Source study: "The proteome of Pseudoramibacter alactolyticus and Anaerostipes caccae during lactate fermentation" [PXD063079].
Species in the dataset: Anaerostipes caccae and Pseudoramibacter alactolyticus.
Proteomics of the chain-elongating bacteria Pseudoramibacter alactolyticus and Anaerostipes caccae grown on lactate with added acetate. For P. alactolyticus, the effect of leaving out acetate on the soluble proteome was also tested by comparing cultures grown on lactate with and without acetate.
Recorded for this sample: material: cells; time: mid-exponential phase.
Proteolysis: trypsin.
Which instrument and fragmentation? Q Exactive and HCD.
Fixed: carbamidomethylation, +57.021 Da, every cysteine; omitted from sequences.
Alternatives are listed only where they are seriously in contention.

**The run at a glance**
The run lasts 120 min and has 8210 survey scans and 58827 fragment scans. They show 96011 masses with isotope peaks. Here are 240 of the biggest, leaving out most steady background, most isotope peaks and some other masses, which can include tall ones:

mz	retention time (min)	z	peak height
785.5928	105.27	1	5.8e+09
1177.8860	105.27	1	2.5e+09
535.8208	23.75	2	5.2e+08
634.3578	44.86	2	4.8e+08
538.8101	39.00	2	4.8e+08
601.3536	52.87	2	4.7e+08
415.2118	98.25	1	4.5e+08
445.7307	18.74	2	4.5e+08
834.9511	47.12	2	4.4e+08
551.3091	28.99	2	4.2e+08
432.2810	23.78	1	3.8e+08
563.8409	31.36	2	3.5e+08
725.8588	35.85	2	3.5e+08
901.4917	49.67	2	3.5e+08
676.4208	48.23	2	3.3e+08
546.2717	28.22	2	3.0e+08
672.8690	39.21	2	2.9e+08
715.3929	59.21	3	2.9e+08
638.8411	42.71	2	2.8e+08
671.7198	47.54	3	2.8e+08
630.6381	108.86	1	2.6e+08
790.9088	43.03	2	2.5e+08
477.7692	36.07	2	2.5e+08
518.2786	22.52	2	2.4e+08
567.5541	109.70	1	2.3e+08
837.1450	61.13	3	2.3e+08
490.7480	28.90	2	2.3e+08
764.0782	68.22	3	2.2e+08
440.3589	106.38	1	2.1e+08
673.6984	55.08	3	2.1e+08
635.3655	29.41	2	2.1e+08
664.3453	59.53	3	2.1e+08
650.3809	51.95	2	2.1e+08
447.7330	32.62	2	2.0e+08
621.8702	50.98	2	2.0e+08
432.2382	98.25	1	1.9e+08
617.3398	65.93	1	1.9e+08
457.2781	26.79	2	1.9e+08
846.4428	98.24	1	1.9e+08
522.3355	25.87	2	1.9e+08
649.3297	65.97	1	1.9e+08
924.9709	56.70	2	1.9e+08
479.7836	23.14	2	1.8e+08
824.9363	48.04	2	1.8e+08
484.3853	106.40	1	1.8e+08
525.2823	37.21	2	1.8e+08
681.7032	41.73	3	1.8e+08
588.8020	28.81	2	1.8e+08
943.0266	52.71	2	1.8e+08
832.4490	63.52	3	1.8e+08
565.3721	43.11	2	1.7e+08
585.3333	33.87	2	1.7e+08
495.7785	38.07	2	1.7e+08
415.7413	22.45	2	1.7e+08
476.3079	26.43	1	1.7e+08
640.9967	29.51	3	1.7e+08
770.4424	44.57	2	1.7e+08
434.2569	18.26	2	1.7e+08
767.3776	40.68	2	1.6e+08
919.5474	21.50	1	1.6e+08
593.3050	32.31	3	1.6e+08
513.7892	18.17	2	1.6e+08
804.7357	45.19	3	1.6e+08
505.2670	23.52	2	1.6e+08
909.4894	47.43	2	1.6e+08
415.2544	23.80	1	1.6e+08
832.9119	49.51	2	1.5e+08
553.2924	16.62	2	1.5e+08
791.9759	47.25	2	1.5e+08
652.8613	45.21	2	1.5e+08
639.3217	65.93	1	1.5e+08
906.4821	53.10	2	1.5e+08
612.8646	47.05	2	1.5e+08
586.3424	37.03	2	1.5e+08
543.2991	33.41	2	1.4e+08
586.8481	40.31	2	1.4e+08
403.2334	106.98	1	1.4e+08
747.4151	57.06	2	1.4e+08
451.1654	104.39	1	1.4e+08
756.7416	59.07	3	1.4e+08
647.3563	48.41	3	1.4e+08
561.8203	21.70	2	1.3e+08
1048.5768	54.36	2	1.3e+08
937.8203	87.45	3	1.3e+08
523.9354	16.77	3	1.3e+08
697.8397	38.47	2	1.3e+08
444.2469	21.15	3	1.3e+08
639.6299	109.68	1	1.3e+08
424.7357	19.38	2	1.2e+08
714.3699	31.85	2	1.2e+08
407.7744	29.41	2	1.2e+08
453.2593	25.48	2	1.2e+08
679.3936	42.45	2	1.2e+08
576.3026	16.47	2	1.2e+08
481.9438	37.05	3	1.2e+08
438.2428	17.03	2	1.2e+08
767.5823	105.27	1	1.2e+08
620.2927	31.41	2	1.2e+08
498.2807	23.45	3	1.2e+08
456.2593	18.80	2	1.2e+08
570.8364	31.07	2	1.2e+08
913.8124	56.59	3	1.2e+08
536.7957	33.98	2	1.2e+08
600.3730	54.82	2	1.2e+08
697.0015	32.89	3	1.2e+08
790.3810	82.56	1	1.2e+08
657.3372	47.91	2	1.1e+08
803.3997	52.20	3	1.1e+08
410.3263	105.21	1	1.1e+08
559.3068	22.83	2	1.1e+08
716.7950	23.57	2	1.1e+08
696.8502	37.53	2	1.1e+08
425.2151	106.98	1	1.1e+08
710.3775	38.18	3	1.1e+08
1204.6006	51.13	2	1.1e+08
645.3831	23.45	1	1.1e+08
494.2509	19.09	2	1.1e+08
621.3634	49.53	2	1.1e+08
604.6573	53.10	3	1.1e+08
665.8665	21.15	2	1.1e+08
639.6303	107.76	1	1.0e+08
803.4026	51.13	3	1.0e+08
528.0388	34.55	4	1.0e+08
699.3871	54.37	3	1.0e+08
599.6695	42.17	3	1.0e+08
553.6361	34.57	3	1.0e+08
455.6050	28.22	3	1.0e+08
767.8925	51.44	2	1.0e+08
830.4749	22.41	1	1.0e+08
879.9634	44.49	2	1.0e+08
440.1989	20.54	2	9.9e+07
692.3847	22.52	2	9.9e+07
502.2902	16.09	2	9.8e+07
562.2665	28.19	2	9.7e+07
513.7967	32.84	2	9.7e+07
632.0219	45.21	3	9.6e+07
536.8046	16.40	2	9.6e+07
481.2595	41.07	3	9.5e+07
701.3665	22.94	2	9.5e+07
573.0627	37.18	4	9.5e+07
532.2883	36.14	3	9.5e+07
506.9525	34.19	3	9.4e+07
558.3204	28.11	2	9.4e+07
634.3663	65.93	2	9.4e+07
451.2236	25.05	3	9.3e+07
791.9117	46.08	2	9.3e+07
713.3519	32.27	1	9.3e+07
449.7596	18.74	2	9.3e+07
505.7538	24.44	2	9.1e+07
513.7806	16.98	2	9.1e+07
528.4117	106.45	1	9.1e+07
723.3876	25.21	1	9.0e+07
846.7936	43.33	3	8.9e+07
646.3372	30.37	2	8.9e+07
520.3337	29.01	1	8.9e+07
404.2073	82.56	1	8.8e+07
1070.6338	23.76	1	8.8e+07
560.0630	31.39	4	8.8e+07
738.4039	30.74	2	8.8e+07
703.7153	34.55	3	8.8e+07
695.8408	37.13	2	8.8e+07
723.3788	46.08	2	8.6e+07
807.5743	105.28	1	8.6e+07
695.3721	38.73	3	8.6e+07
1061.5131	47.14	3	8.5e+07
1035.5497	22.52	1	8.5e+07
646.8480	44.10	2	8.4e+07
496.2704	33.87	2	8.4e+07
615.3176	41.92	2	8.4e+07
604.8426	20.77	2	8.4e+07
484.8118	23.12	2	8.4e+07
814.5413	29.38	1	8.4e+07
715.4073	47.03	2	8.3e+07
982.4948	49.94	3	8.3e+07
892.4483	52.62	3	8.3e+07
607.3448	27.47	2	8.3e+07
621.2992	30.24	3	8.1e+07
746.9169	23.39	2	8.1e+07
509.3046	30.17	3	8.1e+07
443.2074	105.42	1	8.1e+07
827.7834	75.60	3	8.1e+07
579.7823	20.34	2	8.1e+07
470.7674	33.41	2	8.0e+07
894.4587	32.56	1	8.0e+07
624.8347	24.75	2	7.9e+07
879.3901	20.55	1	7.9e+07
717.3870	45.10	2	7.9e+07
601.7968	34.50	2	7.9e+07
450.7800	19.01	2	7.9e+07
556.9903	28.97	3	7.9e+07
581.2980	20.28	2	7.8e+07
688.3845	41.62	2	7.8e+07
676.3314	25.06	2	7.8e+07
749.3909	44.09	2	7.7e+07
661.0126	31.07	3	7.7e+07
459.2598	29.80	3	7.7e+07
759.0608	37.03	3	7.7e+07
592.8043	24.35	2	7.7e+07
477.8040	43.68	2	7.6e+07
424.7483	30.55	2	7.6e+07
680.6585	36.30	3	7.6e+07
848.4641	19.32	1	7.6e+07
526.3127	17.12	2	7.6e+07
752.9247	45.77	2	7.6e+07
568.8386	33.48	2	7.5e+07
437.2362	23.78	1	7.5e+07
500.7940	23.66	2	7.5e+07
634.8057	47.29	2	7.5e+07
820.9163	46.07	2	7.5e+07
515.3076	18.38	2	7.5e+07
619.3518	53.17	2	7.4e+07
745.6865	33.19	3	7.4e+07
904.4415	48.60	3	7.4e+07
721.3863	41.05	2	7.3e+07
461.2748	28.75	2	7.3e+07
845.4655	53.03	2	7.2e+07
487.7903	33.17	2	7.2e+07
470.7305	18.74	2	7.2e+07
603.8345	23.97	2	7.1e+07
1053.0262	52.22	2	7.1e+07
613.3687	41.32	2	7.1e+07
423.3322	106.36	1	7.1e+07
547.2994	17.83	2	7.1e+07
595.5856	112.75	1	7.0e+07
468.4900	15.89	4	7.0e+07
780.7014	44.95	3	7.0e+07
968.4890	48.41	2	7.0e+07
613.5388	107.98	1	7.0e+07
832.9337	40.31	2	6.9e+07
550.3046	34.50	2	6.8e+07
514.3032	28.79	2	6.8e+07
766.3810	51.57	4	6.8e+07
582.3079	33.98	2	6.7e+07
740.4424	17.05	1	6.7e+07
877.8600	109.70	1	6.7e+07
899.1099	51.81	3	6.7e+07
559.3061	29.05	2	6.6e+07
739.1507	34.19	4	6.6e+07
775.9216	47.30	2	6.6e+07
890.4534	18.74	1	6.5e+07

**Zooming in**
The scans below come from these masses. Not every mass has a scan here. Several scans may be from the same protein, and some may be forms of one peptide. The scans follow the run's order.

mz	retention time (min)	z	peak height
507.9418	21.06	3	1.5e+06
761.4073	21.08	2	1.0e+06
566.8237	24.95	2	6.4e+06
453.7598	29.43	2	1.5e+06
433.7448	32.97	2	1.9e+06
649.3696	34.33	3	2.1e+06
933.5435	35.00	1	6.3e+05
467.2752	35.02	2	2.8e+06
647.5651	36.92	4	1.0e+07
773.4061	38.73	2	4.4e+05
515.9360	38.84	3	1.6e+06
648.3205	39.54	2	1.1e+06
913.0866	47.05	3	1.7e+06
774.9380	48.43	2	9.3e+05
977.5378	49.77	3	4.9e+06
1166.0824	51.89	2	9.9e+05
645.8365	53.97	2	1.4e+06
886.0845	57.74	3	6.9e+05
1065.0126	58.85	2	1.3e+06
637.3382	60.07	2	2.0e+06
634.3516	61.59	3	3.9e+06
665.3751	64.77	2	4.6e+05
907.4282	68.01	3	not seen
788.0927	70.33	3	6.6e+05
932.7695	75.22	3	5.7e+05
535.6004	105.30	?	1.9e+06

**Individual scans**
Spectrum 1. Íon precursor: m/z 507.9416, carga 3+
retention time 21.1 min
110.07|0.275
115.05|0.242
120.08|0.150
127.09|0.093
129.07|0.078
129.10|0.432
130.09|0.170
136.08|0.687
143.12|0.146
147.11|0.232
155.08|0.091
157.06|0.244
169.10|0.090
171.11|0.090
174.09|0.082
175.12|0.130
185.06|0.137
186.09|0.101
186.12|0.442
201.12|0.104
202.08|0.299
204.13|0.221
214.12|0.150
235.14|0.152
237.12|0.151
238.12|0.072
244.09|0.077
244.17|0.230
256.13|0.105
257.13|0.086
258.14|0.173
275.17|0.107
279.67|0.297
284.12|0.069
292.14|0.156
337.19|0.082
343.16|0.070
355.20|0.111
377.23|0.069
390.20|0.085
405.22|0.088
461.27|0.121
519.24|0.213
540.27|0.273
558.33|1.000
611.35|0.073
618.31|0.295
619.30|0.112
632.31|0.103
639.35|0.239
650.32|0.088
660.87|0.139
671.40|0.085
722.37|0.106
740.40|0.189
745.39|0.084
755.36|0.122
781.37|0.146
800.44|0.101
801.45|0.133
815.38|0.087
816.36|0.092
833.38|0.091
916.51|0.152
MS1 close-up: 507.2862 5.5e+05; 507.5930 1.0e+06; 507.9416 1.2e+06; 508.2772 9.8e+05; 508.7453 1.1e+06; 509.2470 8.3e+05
Matched peaks: {"y1": 147.11, "y2": 204.13, "y5": 461.27, "y6": 558.33, "y6^2+": 279.67, "y7": 671.40, "y10": 916.51, "y14^2+": 660.87, "b2": 202.08, "y1-H2O": 129.10, "y1-NH3": 130.09, "b2-NH3": 185.06, "a2": 174.09, "internal-PGT-H2O": 238.12, "internal-PGT": 256.13, "internal-LGS": 258.14, "internal-PGH": 292.14, "internal-PGTV": 355.20, "internal-PGHL": 405.22, "imm H": 110.07}
First choice: SNPGHLGSTIPGTVGK
Reliability: 0.90
Not ruled out: none
Source protein: Pyruvate carboxylase (pyc, B0MJ44, Anaerostipes caccae)
Probable second peptide in the scan: KGPEGAVTYVEDQK [z=3] - b2 186.12, y2 275.17, y3 390.20, y4 519.24, y5 618.31, b7 639.35, b8 740.40, y6 781.37

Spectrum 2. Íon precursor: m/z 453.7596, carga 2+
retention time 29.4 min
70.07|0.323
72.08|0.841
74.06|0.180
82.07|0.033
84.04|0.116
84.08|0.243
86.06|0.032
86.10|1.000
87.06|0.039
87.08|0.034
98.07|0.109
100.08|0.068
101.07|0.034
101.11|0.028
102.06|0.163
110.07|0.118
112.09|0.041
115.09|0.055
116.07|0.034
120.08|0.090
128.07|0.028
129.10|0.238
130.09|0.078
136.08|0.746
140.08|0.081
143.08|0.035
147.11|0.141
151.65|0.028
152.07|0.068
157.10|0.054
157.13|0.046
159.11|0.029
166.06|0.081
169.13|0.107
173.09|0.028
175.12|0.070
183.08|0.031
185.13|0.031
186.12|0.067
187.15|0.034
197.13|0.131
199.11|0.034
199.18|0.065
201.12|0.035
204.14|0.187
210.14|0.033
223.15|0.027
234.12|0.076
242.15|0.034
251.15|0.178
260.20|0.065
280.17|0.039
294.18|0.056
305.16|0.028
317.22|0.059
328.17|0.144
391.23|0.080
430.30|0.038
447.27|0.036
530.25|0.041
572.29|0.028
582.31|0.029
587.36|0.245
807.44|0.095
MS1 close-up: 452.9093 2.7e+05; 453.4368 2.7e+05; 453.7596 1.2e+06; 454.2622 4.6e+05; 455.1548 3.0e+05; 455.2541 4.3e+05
Matched peaks: {"y1": 147.11, "y2": 260.20, "y3": 391.23, "y5": 587.36, "y5^2+": 294.18, "y7": 807.44, "b2": 157.10, "y1-NH3": 130.09, "a2": 129.10, "internal-PV-CO": 169.13, "internal-PV": 197.13, "internal-PVM": 328.17, "imm P": 70.07, "imm V": 72.08, "imm K-NH3": 84.08, "imm L/I": 86.10, "imm K": 101.11, "imm Y": 136.08}
First choice: VGYPVMLK
Reliability: 0.99
Not ruled out: none
Source protein: Pyruvate carboxylase (pyc, B0MJ44, Anaerostipes caccae)

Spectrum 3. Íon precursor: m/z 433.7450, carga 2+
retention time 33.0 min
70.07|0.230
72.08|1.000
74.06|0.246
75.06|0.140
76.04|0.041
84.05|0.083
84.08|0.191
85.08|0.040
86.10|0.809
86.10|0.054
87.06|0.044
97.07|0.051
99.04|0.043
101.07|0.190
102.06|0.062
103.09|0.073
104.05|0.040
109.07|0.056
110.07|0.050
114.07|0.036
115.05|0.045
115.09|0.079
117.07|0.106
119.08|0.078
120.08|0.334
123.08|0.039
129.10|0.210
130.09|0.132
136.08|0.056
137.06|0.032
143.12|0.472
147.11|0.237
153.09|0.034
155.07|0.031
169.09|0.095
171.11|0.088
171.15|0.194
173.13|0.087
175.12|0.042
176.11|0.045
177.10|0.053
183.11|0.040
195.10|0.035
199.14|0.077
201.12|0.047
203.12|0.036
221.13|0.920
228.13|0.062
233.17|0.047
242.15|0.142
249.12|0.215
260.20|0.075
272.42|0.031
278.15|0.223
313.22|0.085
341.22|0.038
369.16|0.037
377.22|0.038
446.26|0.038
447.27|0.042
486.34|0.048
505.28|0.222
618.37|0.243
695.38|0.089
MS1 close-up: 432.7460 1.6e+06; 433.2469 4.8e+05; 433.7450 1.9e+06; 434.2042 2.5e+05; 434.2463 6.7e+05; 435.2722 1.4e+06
Matched peaks: {"y1": 147.11, "y2": 278.15, "y3": 377.22, "y5": 505.28, "y6": 618.37, "b2": 249.12, "y1-H2O": 129.10, "y1-NH3": 130.09, "a1": 74.06, "a2": 221.13, "internal-LG-CO": 143.12, "internal-LG": 171.11, "internal-GAV": 228.13, "internal-LGA": 242.15, "internal-LGAV": 341.22, "imm V": 72.08, "imm K-NH3": 84.08, "imm L/I": 86.10, "imm M": 104.05, "imm F": 120.08}
First choice: TFLGAVMK
Reliability: 0.99
Not ruled out: none
Source protein: Pyruvate carboxylase (pyc, B0MJ44, Anaerostipes caccae)

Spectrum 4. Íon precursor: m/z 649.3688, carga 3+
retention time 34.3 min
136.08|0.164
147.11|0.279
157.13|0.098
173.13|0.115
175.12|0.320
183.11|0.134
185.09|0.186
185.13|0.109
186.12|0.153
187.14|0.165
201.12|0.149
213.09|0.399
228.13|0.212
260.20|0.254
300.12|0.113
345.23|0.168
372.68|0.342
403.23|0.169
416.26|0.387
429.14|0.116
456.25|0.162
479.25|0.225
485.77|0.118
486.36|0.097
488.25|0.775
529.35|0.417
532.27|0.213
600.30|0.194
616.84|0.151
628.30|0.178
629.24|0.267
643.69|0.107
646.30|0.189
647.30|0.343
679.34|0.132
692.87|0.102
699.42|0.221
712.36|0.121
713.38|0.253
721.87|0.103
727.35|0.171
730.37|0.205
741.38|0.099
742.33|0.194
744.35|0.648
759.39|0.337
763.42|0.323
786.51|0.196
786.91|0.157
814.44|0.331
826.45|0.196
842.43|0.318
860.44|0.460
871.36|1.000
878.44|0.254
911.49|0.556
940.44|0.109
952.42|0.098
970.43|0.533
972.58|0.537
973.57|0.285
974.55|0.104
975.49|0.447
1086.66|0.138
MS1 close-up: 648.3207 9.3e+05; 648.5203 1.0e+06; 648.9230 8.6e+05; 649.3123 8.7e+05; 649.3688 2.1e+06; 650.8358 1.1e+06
Matched peaks: {"y1": 147.11, "y2": 260.20, "y3^2+": 187.14, "y4": 486.36, "y7": 786.51, "b2": 186.12, "b6": 646.30, "b7": 759.39, "b8": 860.44, "b14^2+": 730.37, "b15^2+": 786.91, "b6-H2O": 628.30, "b7-H2O": 741.38, "b8-H2O": 842.43, "b6 isotope": 647.30}
First choice: KGEETTLTIGEGKDLIIK selected as M+1
Reliability: 0.99
Not ruled out: none
Source protein: Pyruvate carboxylase (pyc, B0MJ44, Anaerostipes caccae)

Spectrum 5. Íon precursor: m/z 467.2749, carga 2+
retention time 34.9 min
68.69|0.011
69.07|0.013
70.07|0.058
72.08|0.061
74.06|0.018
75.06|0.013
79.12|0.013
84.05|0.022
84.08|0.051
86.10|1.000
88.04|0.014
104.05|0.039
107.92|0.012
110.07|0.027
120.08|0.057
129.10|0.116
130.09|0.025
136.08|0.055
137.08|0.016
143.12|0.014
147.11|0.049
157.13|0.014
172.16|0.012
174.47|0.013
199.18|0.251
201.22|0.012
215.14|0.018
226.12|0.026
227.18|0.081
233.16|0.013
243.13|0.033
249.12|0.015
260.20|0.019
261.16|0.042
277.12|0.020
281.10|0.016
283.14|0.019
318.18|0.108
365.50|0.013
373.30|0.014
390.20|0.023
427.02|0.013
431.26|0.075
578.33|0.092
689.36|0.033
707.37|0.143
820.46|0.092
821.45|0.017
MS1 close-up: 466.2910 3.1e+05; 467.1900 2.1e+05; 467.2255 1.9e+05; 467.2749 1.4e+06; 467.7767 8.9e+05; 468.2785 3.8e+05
Matched peaks: {"y1": 147.11, "y2": 261.16, "y3": 318.18, "y4": 431.26, "y5": 578.33, "y6": 707.37, "y7": 820.46, "b2": 227.18, "y1-H2O": 129.10, "y1-NH3": 130.09, "y6-H2O": 689.36, "a2": 199.18, "internal-LE-CO": 215.14, "internal-LE": 243.13, "internal-EF-CO": 249.12, "internal-EF": 277.12, "internal-LEF": 390.20, "imm E-H2O": 84.05, "imm K-NH3": 84.08, "imm L/I": 86.10, "imm F": 120.08}
First choice: ILEFLGNK
Reliability: 0.99
Not ruled out: none
Source protein: Pyruvate carboxylase (pyc, B0MJ44, Anaerostipes caccae)

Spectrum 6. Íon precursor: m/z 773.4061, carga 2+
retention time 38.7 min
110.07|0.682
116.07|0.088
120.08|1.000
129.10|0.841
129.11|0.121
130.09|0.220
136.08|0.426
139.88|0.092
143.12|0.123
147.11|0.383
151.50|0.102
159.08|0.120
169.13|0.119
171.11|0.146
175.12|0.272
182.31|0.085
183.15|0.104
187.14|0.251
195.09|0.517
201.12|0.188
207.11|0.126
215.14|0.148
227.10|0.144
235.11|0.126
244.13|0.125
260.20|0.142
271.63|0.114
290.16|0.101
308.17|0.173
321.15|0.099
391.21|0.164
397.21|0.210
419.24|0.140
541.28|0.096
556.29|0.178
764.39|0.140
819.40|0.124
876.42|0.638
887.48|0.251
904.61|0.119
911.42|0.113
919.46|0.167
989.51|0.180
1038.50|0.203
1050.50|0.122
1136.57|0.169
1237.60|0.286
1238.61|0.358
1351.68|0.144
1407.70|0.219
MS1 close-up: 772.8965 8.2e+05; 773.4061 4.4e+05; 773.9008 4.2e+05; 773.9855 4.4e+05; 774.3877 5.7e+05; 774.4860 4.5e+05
Matched peaks: {"y1": 175.12, "y3": 419.24, "y7": 819.40, "y8": 876.42, "y9": 989.51, "y10": 1136.57, "b2": 195.09, "b3": 308.17, "b5": 556.29, "b3-H2O": 290.16, "b4-H2O": 391.21, "parent-NH3^2+": 764.39, "internal-GI-CO": 143.12, "internal-GI": 171.11, "internal-IT-CO": 187.14, "internal-IT": 215.14, "imm H": 110.07, "imm F": 120.08}
First choice: HGITFIGPTSDIMR selected as M+1
Reliability: 0.99
Not ruled out: none
Source protein: Pyruvate carboxylase (pyc, B0MJ44, Anaerostipes caccae)

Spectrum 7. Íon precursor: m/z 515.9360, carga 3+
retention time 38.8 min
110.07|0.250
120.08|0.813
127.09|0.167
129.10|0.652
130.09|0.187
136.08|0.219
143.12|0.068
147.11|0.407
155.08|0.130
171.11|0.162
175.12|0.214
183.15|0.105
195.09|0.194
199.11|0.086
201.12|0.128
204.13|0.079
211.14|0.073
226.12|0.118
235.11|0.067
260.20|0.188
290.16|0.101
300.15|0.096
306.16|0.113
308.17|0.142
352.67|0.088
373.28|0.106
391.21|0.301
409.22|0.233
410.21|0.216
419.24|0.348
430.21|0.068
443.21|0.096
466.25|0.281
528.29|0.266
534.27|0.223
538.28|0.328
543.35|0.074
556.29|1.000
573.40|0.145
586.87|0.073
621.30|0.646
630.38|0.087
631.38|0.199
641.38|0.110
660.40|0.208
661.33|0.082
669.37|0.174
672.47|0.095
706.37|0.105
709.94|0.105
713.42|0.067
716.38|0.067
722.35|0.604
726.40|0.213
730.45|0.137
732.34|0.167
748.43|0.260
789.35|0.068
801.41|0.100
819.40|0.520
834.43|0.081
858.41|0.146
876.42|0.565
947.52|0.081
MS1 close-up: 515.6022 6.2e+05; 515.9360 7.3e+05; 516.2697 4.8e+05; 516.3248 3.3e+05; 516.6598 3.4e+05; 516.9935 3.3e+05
Matched peaks: {"y1": 175.12, "y2": 306.16, "y3": 419.24, "y4": 534.27, "y5": 621.30, "y6": 722.35, "y7": 819.40, "y7^2+": 410.21, "y8": 876.42, "b2": 195.09, "b3": 308.17, "b4": 409.22, "b5": 556.29, "b6": 669.37, "b7": 726.40, "y6-H2O^2+": 352.67, "y8-H2O": 858.41, "b3-H2O": 290.16, "b4-H2O": 391.21, "b5-H2O": 538.28, "a5": 528.29, "a6": 641.38, "internal-GP-CO": 127.09, "internal-GI-CO": 143.12, "internal-GP": 155.08, "internal-GI": 171.11, "internal-PT": 199.11, "imm H": 110.07, "imm F": 120.08}
First choice: HGITFIGPTSDIMR selected as M+1
Reliability: 0.99
Not ruled out: none
Source protein: Pyruvate carboxylase (pyc, B0MJ44, Anaerostipes caccae)

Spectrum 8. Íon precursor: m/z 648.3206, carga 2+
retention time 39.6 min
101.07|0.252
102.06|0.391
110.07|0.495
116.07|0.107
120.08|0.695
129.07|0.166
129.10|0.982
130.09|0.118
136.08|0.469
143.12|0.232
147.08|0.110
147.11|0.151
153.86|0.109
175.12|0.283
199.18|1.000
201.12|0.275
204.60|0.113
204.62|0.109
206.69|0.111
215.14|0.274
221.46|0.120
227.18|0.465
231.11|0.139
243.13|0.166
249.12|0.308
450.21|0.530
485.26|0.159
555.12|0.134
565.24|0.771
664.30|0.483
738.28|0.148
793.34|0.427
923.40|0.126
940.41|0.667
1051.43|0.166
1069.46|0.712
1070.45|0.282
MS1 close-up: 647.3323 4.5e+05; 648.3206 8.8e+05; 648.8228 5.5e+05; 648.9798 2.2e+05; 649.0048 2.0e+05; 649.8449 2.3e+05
Matched peaks: {"y1": 175.12, "y4": 450.21, "y5": 565.24, "y6": 664.30, "y7": 793.34, "y8": 940.41, "y9": 1069.46, "b2": 227.18, "y8-NH3": 923.40, "y9-H2O": 1051.43, "a2": 199.18, "internal-LE-CO": 215.14, "internal-LE": 243.13, "imm E": 102.06, "imm F": 120.08}
First choice: LLEFEVN[Deamidated]GSMR
Reliability: 0.99
Not ruled out: none
Source protein: Pyruvate carboxylase (pyc, B0MJ44, Anaerostipes caccae)

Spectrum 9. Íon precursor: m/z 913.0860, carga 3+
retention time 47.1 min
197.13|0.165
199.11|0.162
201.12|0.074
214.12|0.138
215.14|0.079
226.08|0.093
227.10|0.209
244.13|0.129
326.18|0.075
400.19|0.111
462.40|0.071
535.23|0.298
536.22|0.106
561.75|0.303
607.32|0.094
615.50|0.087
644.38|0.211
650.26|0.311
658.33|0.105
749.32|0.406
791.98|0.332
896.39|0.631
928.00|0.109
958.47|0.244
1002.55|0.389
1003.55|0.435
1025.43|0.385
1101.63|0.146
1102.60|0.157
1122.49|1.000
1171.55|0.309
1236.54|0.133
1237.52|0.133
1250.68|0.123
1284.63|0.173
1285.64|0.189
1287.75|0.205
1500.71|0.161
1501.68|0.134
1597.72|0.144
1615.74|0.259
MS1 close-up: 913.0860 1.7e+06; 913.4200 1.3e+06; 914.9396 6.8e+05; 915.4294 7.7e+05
Matched peaks: {"y4": 535.23, "y5": 650.26, "y6": 749.32, "y7": 896.39, "y8": 1025.43, "y9": 1122.49, "y9^2+": 561.75, "y10": 1236.54, "b2": 214.12, "b4": 400.19, "b11": 1171.55, "b12": 1284.63, "b14": 1500.71, "b15-NH3": 1597.72, "internal-PE-CO": 199.11, "internal-LS": 201.12, "internal-PE": 227.10, "b12 isotope": 1285.64}
First choice: NVDAIHPGYGFLSENPEFVDACER selected as M+1
Reliability: 0.80
Not ruled out: NVDAIHPGYGFLSEN[Deamidated]PEFVDACER (confidence 0.05)
The extra dalton could be deamidation or an isotope peak.
Source protein: Pyruvate carboxylase (pyc, B0MJ44, Anaerostipes caccae)

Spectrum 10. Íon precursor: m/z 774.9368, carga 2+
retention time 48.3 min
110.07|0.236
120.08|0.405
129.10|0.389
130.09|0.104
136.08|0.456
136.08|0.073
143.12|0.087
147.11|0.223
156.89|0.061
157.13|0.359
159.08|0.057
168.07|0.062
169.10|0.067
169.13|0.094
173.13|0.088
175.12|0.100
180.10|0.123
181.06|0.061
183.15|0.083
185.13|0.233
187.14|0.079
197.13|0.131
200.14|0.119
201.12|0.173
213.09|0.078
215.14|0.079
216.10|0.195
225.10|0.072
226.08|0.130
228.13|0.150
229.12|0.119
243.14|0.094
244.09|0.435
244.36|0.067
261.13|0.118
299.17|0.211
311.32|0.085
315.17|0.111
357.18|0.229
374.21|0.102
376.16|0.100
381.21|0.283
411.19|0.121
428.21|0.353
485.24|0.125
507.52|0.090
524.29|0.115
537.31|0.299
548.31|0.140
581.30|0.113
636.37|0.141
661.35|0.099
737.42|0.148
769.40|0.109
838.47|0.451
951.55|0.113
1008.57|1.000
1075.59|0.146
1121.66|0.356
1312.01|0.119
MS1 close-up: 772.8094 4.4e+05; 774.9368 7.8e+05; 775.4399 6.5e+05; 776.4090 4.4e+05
Matched peaks: {"y1": 147.11, "y3": 381.21, "y5": 537.31, "y6": 636.37, "y7": 737.42, "y8": 838.47, "y9": 951.55, "y10": 1008.57, "y11": 1121.66, "b2": 185.13, "b3": 299.17, "b4": 428.21, "y1-H2O": 129.10, "y1-NH3": 130.09, "b4-NH3": 411.19, "a2": 157.13, "internal-TV-CO": 173.13, "internal-IT-CO": 187.14, "internal-IT-H2O": 197.13, "internal-LN-CO": 200.14, "internal-TV": 201.12, "internal-IT": 215.14, "internal-NE-CO": 216.10, "internal-NE-H2O": 226.08, "internal-LN": 228.13, "internal-EL": 243.14, "internal-NE": 244.09, "internal-LNE": 357.18, "imm F": 120.08}
First choice: ALNELGITTVGVFSK
Reliability: 0.99
Not ruled out: none
Source protein: Pyruvate carboxylase (pyc, B0MJ44, Anaerostipes caccae)

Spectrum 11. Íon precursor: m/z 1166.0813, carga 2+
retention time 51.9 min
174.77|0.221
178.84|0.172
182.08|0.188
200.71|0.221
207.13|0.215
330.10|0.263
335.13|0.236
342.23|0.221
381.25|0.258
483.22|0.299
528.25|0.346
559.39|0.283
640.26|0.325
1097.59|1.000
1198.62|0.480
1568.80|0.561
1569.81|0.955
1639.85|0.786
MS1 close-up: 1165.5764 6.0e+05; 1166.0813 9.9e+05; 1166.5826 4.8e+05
Matched peaks: {"y5": 559.39, "y9": 1097.59, "y10": 1198.62, "y14": 1568.80, "y15": 1639.85, "b6": 528.25, "y14 isotope": 1569.81}
First choice: LDGGNAYAGAEITPYYDSLLVK selected as M+1
Reliability: 0.85
Not ruled out: none
Source protein: Pyruvate carboxylase (pyc, B0MJ44, Anaerostipes caccae)

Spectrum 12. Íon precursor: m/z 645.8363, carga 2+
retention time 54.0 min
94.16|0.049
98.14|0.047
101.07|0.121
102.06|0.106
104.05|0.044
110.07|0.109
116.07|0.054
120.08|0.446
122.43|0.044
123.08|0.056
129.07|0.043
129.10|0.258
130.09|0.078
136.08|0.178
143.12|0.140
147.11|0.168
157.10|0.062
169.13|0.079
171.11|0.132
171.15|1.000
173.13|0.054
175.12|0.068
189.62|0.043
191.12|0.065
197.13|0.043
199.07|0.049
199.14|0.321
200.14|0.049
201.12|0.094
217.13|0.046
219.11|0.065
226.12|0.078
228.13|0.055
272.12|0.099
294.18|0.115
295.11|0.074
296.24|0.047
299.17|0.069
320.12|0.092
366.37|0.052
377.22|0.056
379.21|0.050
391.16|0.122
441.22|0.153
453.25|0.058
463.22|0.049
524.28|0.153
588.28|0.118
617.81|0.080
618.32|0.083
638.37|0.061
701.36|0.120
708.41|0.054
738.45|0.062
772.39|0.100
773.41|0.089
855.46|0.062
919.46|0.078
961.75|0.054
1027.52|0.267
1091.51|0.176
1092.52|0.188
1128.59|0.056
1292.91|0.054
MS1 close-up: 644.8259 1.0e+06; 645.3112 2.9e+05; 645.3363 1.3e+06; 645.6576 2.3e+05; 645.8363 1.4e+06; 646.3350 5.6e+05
Matched peaks: {"y1": 147.11, "y2": 294.18, "y3": 441.22, "y4": 588.28, "y5": 701.36, "y6": 772.39, "y9": 1091.51, "b2": 199.14, "y1-H2O": 129.10, "y1-NH3": 130.09, "y3-CH4SO": 377.22, "y4-CH4SO": 524.28, "y6-CH4SO": 708.41, "y9-CH4SO": 1027.52, "a2": 171.15, "internal-VGD": 272.12, "internal-GDF": 320.12, "internal-GDFA": 391.16, "imm M": 104.05, "imm F": 120.08, "y9 isotope": 1092.52}
First choice: VVGDFAIFM[Oxidation]FK selected as M+1
Reliability: 0.99
Not ruled out: none
Source protein: Pyruvate carboxylase (pyc, B0MJ44, Anaerostipes caccae)

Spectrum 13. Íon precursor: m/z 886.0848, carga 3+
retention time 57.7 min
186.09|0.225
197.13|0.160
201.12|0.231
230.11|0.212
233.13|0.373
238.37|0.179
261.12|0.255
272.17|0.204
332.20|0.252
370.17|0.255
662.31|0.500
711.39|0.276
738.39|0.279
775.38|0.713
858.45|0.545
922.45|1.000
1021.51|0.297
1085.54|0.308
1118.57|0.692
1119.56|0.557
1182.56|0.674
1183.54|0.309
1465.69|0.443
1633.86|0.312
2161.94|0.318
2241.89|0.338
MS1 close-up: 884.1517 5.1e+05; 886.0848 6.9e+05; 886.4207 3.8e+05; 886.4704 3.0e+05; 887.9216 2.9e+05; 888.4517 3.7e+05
Matched peaks: {"y2": 272.17, "y5": 662.31, "y6": 775.38, "y7": 922.45, "y9": 1182.56, "b2": 186.09, "y7-CH4SO": 858.45, "y8-CH4SO": 1021.51, "y9-CH4SO": 1118.57, "internal-AGT": 230.11}
First choice: NAGTLEFLVDADNNPYFIEM[Oxidation]NPR
Reliability: 0.90
Not ruled out: none
Source protein: Pyruvate carboxylase (pyc, B0MJ44, Anaerostipes caccae)

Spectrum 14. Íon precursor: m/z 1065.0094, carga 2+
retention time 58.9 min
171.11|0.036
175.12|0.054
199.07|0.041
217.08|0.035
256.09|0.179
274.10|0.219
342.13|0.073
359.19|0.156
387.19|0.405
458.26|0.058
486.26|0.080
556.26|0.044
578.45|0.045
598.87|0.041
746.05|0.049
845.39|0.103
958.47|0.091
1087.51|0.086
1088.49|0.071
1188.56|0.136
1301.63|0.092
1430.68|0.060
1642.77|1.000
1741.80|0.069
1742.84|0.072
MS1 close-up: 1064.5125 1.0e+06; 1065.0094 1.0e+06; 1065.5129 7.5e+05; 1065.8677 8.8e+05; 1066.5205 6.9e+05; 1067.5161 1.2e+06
Matched peaks: {"y1": 175.12, "y6": 845.39, "y7": 958.47, "y8": 1087.51, "y9": 1188.56, "y10": 1301.63, "y11": 1430.68, "y13": 1642.77, "y14": 1741.80, "b2": 217.08, "b3": 274.10, "b4": 387.19, "b5": 486.26, "b2-H2O": 199.07, "b3-H2O": 256.09, "a4": 359.19, "a5": 458.26, "internal-GL": 171.11, "internal-PDE": 342.13, "internal-PDELT": 556.26}
First choice: DTGLVPDELTELSQYYER selected as M+1
Reliability: 0.99
Not ruled out: none
Source protein: Pyruvate carboxylase (pyc, B0MJ44, Anaerostipes caccae)

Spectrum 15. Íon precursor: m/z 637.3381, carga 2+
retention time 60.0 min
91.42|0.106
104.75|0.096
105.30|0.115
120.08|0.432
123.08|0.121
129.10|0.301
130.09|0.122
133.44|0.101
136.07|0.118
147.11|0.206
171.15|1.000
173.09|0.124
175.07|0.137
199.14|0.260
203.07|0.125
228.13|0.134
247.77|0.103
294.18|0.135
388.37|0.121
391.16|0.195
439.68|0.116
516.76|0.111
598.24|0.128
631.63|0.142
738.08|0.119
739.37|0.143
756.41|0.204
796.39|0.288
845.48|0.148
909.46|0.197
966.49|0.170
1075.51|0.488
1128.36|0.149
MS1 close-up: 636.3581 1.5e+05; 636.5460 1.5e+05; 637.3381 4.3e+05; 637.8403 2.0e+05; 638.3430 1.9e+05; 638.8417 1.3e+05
Matched peaks: {"y1": 147.11, "y2": 294.18, "y6": 756.41, "b2": 199.14, "y1-H2O": 129.10, "y1-NH3": 130.09, "a2": 171.15, "internal-GDFA": 391.16, "imm F": 120.08}
First choice: VVGDFAIFMFK
Reliability: 0.90
Not ruled out: none
Source protein: Pyruvate carboxylase (pyc, B0MJ44, Anaerostipes caccae)

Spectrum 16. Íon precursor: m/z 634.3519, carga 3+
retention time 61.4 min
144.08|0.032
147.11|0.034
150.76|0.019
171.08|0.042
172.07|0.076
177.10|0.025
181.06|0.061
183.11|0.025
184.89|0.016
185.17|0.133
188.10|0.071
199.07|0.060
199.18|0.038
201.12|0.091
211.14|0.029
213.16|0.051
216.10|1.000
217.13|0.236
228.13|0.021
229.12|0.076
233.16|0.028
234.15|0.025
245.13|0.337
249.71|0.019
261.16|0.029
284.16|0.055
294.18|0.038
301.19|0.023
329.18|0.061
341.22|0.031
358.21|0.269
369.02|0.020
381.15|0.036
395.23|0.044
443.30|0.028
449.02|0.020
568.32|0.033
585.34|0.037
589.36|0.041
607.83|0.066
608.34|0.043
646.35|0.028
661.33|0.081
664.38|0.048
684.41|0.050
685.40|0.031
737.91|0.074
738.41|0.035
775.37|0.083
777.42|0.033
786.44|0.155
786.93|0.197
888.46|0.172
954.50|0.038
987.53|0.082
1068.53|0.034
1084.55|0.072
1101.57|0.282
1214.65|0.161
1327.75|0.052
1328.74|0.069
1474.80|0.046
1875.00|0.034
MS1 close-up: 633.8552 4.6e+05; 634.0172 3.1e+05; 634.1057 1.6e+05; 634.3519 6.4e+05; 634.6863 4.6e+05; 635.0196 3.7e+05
Matched peaks: {"y1": 147.11, "y2": 294.18, "y3": 395.23, "y5": 661.33, "y6": 775.37, "y7": 888.46, "y8": 987.53, "y9": 1101.57, "y10": 1214.65, "y10^2+": 607.83, "y11": 1327.75, "y11^2+": 664.38, "y12": 1474.80, "y12^2+": 737.91, "y13^2+": 786.44, "b2": 216.10, "b3": 329.18, "y9-NH3": 1084.55, "b2-NH3": 199.07, "a2": 188.10, "a3": 301.19, "internal-VL-CO": 185.17, "internal-IP": 211.14, "internal-VL": 213.16, "internal-PF-CO": 217.13, "internal-NI": 228.13, "internal-FL-CO": 233.16, "internal-PF": 245.13, "internal-FL": 261.16, "internal-LIN": 341.22, "internal-IPF": 358.21, "internal-NHE": 381.15, "internal-PFLIN": 585.34, "internal-PFLINV": 684.41, "y11 isotope": 1328.74}
First choice: TNIPFLINVLNHETFK selected as M+1
Reliability: 0.99
Not ruled out: none
Source protein: Pyruvate carboxylase (pyc, B0MJ44, Anaerostipes caccae)

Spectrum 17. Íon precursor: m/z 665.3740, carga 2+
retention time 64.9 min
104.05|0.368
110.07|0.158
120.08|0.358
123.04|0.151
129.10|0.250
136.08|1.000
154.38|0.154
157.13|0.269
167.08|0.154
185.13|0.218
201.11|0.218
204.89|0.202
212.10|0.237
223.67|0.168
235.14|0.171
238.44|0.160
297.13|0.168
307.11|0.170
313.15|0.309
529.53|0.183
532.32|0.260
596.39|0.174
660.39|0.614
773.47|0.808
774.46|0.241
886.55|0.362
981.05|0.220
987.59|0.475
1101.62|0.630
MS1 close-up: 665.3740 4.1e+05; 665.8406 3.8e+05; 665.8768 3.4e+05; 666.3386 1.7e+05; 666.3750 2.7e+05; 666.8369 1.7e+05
Matched peaks: {"y4": 532.32, "y5": 660.39, "y6": 773.47, "y7": 886.55, "y8": 987.59, "y9": 1101.62, "a2": 201.11, "internal-PNT": 313.15, "imm M": 104.05}
First choice: MPNTLIQMLLR
Reliability: 0.99
Not ruled out: none
Source protein: Pyruvate carboxylase (pyc, B0MJ44, Anaerostipes caccae)

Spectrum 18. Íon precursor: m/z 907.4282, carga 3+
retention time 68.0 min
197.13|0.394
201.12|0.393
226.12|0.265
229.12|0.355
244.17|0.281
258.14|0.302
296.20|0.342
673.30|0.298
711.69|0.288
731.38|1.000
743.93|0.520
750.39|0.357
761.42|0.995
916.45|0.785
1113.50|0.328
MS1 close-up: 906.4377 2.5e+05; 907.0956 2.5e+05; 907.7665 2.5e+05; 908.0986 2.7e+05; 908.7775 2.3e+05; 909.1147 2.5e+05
Matched peaks: {"y2": 244.17, "y7": 731.38, "y9": 916.45, "b3": 258.14, "y13-NH3^2+": 673.30}
First choice: GLSYPDSVVEYFEGM[Oxidation]IGQPEGGFPK selected as M+1
Reliability: 0.55
Not ruled out: none
Source protein: Pyruvate carboxylase (pyc, B0MJ44, Anaerostipes caccae), if the peptide is right

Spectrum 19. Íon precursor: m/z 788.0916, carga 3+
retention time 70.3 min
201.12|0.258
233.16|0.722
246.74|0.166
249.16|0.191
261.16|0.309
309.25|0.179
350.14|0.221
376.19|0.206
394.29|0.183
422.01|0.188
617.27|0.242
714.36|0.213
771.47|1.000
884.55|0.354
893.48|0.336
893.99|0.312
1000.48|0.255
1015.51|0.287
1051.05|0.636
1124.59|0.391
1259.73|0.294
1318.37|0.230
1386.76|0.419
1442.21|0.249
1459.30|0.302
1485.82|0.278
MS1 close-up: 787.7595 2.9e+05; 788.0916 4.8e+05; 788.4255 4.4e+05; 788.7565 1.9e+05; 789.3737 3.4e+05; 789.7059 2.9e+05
Matched peaks: {"y7": 771.47, "y8": 884.55, "y12": 1386.76, "y13": 1485.82, "y15^2+": 893.48, "y18^2+": 1051.05, "y19^2+": 1124.59, "b2": 261.16, "b3": 376.19, "a2": 233.16, "internal-SL": 201.12, "internal-FDS": 350.14}
First choice: IFDSLNWVENMKLPIETALK selected as M+1
Reliability: 0.90
Not ruled out: none
Source protein: Pyruvate carboxylase (pyc, B0MJ44, Anaerostipes caccae)

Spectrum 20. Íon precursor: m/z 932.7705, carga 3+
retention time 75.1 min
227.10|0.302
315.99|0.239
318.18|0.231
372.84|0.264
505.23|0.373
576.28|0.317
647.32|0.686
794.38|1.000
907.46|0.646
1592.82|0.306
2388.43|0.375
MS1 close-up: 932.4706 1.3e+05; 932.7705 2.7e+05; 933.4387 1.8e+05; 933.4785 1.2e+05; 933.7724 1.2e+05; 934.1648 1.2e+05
Matched peaks: {"y4": 505.23, "y5": 576.28, "y6": 647.32, "y7": 794.38, "y8": 907.46, "internal-PE": 227.10}
First choice: SGQCYTTFIEDTPELFLFAASQDR
Reliability: 0.60
Not ruled out: none
Source protein: Pyruvate carboxylase (pyc, B0MJ44, Anaerostipes caccae), if the peptide is right

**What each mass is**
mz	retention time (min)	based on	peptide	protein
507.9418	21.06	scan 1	SNPGHLGSTIPGTVGK	pyc
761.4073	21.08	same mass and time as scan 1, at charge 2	SNPGHLGSTIPGTVGK	pyc
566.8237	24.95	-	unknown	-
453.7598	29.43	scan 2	VGYPVMLK	pyc
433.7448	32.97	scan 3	TFLGAVMK	pyc
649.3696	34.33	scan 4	KGEETTLTIGEGKDLIIK selected as M+1	pyc
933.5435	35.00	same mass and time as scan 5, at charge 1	ILEFLGNK	pyc
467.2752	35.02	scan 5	ILEFLGNK	pyc
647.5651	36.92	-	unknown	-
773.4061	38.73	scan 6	HGITFIGPTSDIMR selected as M+1	pyc
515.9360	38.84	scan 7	HGITFIGPTSDIMR selected as M+1	pyc
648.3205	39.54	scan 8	LLEFEVN[Deamidated]GSMR	pyc
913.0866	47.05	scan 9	NVDAIHPGYGFLSENPEFVDACER selected as M+1 (uncertain)	pyc
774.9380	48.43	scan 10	ALNELGITTVGVFSK	pyc
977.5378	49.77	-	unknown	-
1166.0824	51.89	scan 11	LDGGNAYAGAEITPYYDSLLVK selected as M+1	pyc
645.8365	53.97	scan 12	VVGDFAIFM[Oxidation]FK selected as M+1	pyc
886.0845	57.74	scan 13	NAGTLEFLVDADNNPYFIEM[Oxidation]NPR	pyc
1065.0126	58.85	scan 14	DTGLVPDELTELSQYYER selected as M+1	pyc
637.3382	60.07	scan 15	VVGDFAIFMFK	pyc
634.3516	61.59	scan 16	TNIPFLINVLNHETFK selected as M+1	pyc
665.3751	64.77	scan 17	MPNTLIQMLLR	pyc
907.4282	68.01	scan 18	GLSYPDSVVEYFEGM[Oxidation]IGQPEGGFPK selected as M+1 (uncertain)	pyc, if the peptide is right
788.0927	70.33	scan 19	IFDSLNWVENMKLPIETALK selected as M+1	pyc
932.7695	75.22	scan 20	SGQCYTTFIEDTPELFLFAASQDR (uncertain)	pyc, if the peptide is right
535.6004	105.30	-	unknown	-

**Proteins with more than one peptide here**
- Scans 1, 2, 3, 4, 5, 6, 7, 8, 9, 10, 11, 12, 13, 14, 15, 16, 17 and 19: 16 peptides of Pyruvate carboxylase (pyc, B0MJ44, Anaerostipes caccae). These scans cover residues 24-38, 79-116, 156-163, 275-297, 379-400, 407-414, 429-444, 472-479, 602-612, 644-663, 790-807, 878-888, 1015-1032, 1046-1056 and 1078-1093 of its 1153 residues. Scans 18 and 20 may belong here too.